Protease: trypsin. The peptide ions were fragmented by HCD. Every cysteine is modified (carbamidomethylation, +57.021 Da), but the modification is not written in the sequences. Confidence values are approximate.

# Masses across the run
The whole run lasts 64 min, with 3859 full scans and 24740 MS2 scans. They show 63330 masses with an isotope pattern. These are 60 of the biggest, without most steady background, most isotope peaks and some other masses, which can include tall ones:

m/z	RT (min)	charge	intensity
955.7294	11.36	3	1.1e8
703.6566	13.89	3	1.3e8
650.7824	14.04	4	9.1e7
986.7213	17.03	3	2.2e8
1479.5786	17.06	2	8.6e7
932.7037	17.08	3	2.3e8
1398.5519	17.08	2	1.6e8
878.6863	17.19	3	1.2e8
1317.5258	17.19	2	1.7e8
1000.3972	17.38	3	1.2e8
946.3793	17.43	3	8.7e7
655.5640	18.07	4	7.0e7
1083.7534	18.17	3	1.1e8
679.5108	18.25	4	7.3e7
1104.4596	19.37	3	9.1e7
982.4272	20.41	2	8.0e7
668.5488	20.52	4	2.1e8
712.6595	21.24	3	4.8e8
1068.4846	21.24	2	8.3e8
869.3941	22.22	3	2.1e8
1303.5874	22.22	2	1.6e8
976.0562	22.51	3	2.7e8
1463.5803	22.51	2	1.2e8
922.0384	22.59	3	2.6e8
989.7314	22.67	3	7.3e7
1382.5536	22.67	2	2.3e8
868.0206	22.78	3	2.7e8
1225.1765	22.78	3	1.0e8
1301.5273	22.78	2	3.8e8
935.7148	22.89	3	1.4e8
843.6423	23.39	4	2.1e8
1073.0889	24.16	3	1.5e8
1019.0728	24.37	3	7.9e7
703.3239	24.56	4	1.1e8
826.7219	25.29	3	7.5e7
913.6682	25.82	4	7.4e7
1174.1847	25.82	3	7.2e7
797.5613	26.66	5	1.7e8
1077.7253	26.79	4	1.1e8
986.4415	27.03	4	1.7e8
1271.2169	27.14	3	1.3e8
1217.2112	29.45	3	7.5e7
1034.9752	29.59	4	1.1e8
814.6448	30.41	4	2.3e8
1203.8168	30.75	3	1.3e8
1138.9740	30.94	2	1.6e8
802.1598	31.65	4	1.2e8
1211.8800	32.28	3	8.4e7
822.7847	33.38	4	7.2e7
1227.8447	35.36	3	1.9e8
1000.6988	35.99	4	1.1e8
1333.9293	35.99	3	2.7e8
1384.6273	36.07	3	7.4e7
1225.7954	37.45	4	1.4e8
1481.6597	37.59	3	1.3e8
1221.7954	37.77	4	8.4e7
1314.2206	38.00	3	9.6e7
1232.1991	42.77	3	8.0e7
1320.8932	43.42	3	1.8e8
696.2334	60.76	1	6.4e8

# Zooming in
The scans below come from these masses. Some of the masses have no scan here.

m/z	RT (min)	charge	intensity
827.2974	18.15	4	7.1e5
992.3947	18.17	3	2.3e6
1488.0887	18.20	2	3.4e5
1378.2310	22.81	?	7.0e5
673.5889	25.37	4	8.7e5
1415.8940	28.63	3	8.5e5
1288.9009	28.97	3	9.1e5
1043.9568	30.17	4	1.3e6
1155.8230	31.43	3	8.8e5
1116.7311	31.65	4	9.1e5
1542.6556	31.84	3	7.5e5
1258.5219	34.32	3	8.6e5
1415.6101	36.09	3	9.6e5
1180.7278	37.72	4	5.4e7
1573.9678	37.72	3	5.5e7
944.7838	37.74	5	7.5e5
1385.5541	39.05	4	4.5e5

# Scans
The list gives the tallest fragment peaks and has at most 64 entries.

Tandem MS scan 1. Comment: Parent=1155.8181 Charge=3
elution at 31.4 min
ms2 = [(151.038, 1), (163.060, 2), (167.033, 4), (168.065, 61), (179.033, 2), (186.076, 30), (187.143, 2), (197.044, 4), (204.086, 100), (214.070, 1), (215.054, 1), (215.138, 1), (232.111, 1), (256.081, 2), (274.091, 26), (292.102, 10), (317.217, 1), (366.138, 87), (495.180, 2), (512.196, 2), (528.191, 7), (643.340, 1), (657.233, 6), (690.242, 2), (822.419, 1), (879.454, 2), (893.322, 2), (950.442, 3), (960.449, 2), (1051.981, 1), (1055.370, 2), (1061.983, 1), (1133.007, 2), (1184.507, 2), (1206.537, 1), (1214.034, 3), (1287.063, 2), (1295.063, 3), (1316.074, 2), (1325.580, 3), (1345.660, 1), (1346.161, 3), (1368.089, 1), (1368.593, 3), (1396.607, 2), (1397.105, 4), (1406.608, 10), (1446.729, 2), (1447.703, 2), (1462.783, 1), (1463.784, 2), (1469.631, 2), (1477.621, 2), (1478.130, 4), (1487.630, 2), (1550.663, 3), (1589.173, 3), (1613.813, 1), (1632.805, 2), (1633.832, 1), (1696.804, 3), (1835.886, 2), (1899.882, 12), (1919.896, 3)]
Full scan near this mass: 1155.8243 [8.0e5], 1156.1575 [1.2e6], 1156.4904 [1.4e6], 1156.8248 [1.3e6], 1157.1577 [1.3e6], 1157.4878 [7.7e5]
Best match: TLLNASCDNM[Oxidation]LMGIK carrying about 1769 Da of N-glycan of unsettled composition
Match confidence: 90%
Fragment ions:
* 317.217 = y_3
* 822.419 = y_7
* 1184.507 = y_10
* 215.138 = b_2
* 187.143 = a_2
* 168.065 = oxonium HexNAc-2H2O
* 186.076 = oxonium HexNAc-H2O
* 204.086 = oxonium HexNAc
* 366.138 = oxonium HexHexNAc
* 512.196 = oxonium HexHexNAcFuc
* 528.191 = oxonium Hex2HexNAc
* 950.442 = Y1²⁺
* 1051.981 = Y2²⁺
* 1133.007 = Y3²⁺
* 1214.034 = Y4²⁺
* 1295.063 = Y5²⁺
* 1696.804 = Y0
* 1899.882 = Y1

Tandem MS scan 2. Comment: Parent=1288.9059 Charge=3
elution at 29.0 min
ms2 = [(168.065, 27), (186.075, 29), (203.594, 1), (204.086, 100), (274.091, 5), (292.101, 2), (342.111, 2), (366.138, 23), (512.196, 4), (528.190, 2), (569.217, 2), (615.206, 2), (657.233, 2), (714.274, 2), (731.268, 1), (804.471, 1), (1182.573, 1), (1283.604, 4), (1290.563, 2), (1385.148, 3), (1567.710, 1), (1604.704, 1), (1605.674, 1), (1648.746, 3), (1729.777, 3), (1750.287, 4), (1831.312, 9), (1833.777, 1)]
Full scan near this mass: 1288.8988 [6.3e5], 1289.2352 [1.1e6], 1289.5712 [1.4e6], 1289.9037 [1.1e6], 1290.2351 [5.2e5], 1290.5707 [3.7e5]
Best match: not identified

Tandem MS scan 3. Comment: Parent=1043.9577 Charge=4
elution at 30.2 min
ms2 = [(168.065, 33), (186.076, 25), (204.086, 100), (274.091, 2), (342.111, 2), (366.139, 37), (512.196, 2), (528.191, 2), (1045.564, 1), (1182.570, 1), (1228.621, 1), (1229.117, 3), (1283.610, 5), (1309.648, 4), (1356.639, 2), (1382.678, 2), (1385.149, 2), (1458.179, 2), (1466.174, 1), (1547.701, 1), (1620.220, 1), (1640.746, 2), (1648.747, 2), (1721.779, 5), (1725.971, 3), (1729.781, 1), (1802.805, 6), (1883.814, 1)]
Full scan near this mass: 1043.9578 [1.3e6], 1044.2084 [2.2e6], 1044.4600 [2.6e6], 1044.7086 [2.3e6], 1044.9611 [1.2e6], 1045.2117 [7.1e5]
Best match: unassigned

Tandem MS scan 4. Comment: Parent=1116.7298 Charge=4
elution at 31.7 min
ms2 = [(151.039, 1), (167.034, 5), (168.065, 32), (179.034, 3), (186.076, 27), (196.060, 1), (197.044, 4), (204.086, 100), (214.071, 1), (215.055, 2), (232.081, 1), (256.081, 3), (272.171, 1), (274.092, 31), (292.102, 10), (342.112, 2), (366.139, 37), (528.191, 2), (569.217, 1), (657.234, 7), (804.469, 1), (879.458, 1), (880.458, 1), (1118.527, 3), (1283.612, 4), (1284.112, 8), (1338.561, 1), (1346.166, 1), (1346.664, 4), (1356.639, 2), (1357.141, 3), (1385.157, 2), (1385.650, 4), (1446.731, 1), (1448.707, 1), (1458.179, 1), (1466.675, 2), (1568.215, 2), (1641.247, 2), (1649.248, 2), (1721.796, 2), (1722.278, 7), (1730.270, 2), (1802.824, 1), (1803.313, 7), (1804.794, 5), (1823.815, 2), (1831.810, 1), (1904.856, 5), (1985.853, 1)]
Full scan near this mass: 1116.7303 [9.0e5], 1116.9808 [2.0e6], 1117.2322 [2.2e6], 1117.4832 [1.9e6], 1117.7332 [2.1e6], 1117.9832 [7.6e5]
Best match: not identified

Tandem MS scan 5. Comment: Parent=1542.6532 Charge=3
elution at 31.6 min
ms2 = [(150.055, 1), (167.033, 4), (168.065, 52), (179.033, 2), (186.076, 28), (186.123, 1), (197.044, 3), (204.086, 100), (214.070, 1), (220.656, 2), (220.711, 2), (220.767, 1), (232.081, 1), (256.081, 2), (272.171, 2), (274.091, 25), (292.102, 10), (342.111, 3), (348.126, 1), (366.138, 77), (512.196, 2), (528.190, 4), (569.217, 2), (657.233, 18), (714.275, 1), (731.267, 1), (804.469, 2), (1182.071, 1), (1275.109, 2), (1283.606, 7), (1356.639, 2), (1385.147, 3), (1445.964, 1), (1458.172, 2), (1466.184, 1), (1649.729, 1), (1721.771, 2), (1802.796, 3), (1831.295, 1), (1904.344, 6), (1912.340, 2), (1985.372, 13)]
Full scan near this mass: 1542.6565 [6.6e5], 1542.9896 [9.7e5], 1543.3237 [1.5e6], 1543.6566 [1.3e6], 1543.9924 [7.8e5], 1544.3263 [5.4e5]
Best match: none found

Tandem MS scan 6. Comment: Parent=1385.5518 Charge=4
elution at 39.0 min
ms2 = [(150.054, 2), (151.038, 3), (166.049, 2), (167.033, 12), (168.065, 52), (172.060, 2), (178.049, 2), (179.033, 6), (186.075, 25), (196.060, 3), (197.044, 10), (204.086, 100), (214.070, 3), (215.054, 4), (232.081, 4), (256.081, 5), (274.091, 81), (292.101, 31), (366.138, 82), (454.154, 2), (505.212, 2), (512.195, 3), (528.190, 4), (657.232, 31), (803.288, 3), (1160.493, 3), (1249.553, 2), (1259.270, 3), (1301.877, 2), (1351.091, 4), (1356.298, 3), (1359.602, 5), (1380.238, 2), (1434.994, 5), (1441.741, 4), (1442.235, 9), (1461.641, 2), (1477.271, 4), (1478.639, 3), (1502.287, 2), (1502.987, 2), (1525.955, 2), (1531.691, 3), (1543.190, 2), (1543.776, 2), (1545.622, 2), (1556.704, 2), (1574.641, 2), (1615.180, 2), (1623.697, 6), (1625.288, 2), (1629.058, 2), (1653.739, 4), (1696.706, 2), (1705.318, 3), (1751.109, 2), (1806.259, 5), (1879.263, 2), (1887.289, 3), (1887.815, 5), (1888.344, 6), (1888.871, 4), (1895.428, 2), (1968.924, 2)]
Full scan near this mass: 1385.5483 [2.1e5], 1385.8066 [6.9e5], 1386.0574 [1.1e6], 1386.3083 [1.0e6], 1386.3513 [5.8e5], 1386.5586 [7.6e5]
Best match: unknown

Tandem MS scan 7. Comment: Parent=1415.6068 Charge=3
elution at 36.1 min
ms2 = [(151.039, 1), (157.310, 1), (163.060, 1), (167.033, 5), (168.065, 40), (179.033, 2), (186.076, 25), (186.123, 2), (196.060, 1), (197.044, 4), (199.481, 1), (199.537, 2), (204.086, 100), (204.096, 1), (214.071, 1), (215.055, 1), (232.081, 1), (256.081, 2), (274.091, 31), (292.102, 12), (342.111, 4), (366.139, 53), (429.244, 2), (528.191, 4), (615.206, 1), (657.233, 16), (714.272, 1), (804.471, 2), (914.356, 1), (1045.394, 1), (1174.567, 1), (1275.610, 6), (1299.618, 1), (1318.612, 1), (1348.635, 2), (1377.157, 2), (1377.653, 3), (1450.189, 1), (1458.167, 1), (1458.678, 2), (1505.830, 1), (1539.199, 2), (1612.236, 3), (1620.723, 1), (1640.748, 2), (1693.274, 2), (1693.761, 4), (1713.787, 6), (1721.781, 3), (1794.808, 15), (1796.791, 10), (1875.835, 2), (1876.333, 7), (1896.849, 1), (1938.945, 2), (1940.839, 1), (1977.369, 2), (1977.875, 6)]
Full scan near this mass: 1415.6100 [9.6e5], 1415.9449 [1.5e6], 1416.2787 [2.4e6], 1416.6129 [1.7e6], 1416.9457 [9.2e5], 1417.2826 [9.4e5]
Best match: LAGKPTHVN[Glycan:HexNAc4Hex4Fuc1NeuAc1]VSVVMAEVDGTCY
Match confidence: 90%
Fragment ions:
* 342.111 = y_2
* 615.206 = y_5
* 714.272 = y_6
* 914.356 = y_8
* 1045.394 = y_9
* 804.471 = b_8
* 168.065 = oxonium HexNAc-2H2O
* 186.076 = oxonium HexNAc-H2O
* 204.086 = oxonium HexNAc
* 274.091 = oxonium NeuAc-H2O
* 292.102 = oxonium NeuAc
* 366.139 = oxonium HexHexNAc
* 528.191 = oxonium Hex2HexNAc
* 657.233 = oxonium HexHexNAcNeuAc
* 1275.610 = Y1²⁺
* 1348.635 = Y1+Fuc²⁺
* 1377.157 = Y2²⁺
* 1450.189 = Y2+Fuc²⁺
* 1458.167 = Y3²⁺
* 1539.199 = Y4²⁺
* 186.123 = GK internal
* 1377.653 = Y2²⁺ iso1
* 1458.678 = Y3²⁺ iso1

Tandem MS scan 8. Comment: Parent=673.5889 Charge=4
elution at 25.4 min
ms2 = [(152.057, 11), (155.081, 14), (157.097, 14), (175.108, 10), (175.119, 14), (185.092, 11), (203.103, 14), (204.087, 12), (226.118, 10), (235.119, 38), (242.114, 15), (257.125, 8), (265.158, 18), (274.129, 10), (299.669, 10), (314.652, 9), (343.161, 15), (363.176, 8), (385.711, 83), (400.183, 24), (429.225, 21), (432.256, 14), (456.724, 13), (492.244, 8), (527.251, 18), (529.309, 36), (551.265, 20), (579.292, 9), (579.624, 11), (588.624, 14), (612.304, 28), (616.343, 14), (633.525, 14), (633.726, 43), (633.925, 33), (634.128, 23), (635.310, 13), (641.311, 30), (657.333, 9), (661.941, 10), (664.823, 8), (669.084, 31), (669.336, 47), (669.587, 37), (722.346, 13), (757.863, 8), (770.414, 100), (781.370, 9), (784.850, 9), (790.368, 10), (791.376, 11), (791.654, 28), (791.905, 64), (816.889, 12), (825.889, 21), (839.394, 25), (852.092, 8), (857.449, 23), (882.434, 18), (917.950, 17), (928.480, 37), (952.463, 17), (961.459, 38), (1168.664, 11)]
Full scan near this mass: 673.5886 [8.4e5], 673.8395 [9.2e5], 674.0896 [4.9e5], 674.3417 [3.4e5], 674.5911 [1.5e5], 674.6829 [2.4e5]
Best match: HPGAHQGNLASGLHSN[Deamidated]AIASPGSPSLGR
Match confidence: 90%
Fragment ions:
* 175.119 = y_1
* 432.256 = y_4
* 529.309 = y_5
* 265.158 = y_5²⁺
* 616.343 = y_6
* 770.414 = y_8
* 385.711 = y_8²⁺
* 857.449 = y_9
* 429.225 = y_9²⁺
* 928.480 = y_10
* 852.092 = y_27³⁺
* 235.119 = b_2
* 363.176 = b_4
* 314.652 = b_6²⁺
* 343.161 = b_7²⁺
* 400.183 = b_8²⁺
* 456.724 = b_9²⁺
* 492.244 = b_10²⁺
* 790.368 = b_16²⁺
* 527.251 = b_16³⁺
* 825.889 = b_17²⁺
* 882.434 = b_18²⁺
* 588.624 = b_18³⁺
* 917.950 = b_19²⁺
* 612.304 = b_19³⁺
* 961.459 = b_20²⁺
* 641.311 = b_20³⁺
* 299.669 = y_6-H2O²⁺
* 274.129 = b_3-H2O
* 781.370 = b_16-H2O²⁺
* 816.889 = b_17-H2O²⁺
* 952.463 = b_20-H2O²⁺
* 669.084 = precursor-H2O⁴⁺
* 669.336 = precursor-NH3⁴⁺
* 155.081 = PG internal
* 157.097 = SP-CO internal
* 185.092 = SP internal
* 226.118 = PGA internal
* 242.114 = SPG internal
* 669.587 = precursor-NH3⁴⁺ iso1

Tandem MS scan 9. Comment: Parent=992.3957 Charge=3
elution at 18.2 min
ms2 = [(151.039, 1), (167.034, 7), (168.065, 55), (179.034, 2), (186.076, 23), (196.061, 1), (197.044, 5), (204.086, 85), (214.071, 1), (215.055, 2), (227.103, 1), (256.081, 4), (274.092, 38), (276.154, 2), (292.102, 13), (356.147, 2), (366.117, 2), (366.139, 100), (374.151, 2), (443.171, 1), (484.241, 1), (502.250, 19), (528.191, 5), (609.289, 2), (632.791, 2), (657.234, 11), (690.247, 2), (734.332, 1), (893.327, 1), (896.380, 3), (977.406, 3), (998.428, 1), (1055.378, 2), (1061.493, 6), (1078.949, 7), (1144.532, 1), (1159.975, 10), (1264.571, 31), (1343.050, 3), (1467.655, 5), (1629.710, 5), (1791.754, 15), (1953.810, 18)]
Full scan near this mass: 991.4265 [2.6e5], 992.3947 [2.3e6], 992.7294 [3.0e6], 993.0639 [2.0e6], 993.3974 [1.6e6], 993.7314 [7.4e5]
Best match: VN[Glycan:HexNAc4Hex5NeuAc1]CSVPEEK
Match confidence: 90%
Fragment ions:
* 276.154 = y_2
* 502.250 = y_4
* 374.151 = b_3
* 484.241 = y_4-H2O
* 443.171 = b_4-H2O
* 168.065 = oxonium HexNAc-2H2O
* 186.076 = oxonium HexNAc-H2O
* 204.086 = oxonium HexNAc
* 274.092 = oxonium NeuAc-H2O
* 292.102 = oxonium NeuAc
* 366.139 = oxonium HexHexNAc
* 528.191 = oxonium Hex2HexNAc
* 632.791 = Y1²⁺
* 657.234 = oxonium HexHexNAcNeuAc
* 734.332 = Y2²⁺
* 896.380 = Y4²⁺
* 977.406 = Y5²⁺
* 1061.493 = Y0
* 1264.571 = Y1
* 1467.655 = Y2
* 1629.710 = Y3
* 1791.754 = Y4
* 1953.810 = Y5
* 227.103 = PE internal
* 356.147 = PEE internal

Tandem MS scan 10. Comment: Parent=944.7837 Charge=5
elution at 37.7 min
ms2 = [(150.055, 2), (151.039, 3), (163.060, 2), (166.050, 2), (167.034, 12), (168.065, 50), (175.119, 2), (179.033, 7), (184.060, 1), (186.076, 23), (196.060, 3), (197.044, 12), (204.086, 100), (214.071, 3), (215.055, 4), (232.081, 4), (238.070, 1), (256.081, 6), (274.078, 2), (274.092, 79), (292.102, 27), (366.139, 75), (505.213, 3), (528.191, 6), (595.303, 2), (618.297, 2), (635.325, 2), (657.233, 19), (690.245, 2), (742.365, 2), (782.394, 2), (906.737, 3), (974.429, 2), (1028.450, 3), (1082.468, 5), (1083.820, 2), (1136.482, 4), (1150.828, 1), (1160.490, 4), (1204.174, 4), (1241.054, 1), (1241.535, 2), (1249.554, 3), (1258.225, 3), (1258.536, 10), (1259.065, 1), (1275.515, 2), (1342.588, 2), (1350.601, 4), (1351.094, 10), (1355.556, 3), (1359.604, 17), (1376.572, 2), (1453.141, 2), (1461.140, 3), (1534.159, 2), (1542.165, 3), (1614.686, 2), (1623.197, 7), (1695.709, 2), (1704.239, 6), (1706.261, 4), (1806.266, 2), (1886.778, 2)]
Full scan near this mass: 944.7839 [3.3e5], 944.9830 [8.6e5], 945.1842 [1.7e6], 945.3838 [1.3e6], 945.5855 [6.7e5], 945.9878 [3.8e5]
Best match: QQQHLFGSNVTDCSGNFCLFR with an N-glycan of composition HexNAc4Hex5NeuAc2 (+2204.772 Da) (unlocalised)
Match confidence: 90%
Fragment ions:
* 175.119 = y_1
* 595.303 = y_4
* 742.365 = y_5
* 1160.490 = y_9
* 1275.515 = y_10
* 1376.572 = y_11
* 635.325 = b_5
* 782.394 = b_6
* 505.213 = b_4-NH3
* 618.297 = b_5-NH3
* 168.065 = oxonium HexNAc-2H2O
* 186.076 = oxonium HexNAc-H2O
* 204.086 = oxonium HexNAc
* 274.092 = oxonium NeuAc-H2O
* 292.102 = oxonium NeuAc
* 366.139 = oxonium HexHexNAc
* 528.191 = oxonium Hex2HexNAc
* 657.233 = oxonium HexHexNAcNeuAc
* 906.737 = Y1³⁺
* 974.429 = Y2³⁺
* 1028.450 = Y3³⁺
* 1082.468 = Y4³⁺
* 1136.482 = Y5³⁺
* 1359.604 = Y1²⁺
* 1461.140 = Y2²⁺
* 1542.165 = Y3²⁺
* 1623.197 = Y4²⁺
* 1704.239 = Y5²⁺

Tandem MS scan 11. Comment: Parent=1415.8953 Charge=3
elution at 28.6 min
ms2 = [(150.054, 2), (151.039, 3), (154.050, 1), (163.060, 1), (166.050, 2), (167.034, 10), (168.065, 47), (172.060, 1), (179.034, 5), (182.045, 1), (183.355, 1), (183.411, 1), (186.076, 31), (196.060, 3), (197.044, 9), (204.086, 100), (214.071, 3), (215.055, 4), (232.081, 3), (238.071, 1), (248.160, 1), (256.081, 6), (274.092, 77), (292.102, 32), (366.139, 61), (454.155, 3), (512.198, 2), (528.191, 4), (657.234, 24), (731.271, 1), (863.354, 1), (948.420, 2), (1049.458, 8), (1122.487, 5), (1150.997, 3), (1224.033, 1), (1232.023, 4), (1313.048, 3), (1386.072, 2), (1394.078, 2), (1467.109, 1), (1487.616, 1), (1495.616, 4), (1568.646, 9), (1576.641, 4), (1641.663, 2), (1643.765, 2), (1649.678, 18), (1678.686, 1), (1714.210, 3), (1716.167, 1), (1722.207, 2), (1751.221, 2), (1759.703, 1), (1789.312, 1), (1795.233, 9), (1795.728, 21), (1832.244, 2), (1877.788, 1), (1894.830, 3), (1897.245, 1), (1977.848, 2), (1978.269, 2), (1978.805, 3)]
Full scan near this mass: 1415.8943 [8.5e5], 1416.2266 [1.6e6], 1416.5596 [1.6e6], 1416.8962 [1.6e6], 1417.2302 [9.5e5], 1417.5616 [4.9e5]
Best match: unknown

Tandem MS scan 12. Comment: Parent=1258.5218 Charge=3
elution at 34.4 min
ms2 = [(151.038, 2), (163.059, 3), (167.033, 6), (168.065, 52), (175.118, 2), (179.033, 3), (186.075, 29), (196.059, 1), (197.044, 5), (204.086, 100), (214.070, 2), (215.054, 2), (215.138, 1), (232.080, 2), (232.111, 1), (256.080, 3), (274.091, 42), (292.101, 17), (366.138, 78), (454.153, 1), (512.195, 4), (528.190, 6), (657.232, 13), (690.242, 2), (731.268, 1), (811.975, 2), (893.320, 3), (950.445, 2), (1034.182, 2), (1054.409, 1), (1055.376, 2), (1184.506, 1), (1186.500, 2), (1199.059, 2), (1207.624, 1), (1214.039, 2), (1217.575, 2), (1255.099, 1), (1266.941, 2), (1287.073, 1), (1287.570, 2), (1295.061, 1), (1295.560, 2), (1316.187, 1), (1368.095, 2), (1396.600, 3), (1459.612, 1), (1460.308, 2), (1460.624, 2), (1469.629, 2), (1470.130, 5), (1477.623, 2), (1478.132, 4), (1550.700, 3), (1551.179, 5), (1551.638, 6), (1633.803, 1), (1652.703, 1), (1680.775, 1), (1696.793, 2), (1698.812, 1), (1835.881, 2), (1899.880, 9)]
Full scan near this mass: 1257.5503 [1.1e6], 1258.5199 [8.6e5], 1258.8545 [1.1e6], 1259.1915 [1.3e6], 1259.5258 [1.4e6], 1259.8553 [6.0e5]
Best match: TLLNASCDNMLM[Oxidation]GIK with an N-glycan of about 2077 Da, composition not settled
Match confidence: 90%
Fragment ions:
* 1184.506 = y_10
* 215.138 = b_2
* 1550.700 = b_14
* 168.065 = oxonium HexNAc-2H2O
* 186.075 = oxonium HexNAc-H2O
* 204.086 = oxonium HexNAc
* 366.138 = oxonium HexHexNAc
* 512.195 = oxonium HexHexNAcFuc
* 528.190 = oxonium Hex2HexNAc
* 950.445 = Y1²⁺
* 1214.039 = Y4²⁺
* 1295.061 = Y5²⁺
* 1696.793 = Y0
* 1899.880 = Y1
* 1295.560 = Y5²⁺ iso1

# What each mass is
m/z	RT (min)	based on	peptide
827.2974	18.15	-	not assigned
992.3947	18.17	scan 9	VN[Glycan:HexNAc4Hex5NeuAc1]CSVPEEK
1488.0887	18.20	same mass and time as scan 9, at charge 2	VN[Glycan:HexNAc4Hex5NeuAc1]CSVPEEK
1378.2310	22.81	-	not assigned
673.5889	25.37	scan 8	HPGAHQGNLASGLHSN[Deamidated]AIASPGSPSLGR
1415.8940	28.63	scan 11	not assigned
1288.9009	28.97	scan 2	not assigned
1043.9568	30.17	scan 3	not assigned
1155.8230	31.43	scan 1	TLLNASCDNM[Oxidation]LMGIK with an N-glycan of about 1769 Da, composition not settled
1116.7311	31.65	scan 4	not assigned
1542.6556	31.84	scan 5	not assigned
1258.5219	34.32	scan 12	TLLNASCDNMLM[Oxidation]GIK with an N-glycan of about 2077 Da, composition not settled
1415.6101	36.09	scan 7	LAGKPTHVN[Glycan:HexNAc4Hex4Fuc1NeuAc1]VSVVMAEVDGTCY
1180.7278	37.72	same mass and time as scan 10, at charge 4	QQQHLFGSNVTDCSGNFCLFR, carrying an N-glycan of composition HexNAc4Hex5NeuAc2 (+2204.772 Da) at an undetermined site
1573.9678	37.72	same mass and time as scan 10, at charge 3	QQQHLFGSNVTDCSGNFCLFR with an N-glycan of composition HexNAc4Hex5NeuAc2 (+2204.772 Da); the site is not settled
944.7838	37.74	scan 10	QQQHLFGSNVTDCSGNFCLFR with an N-glycan of composition HexNAc4Hex5NeuAc2 (+2204.772 Da) (unlocalised)
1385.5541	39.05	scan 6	not assigned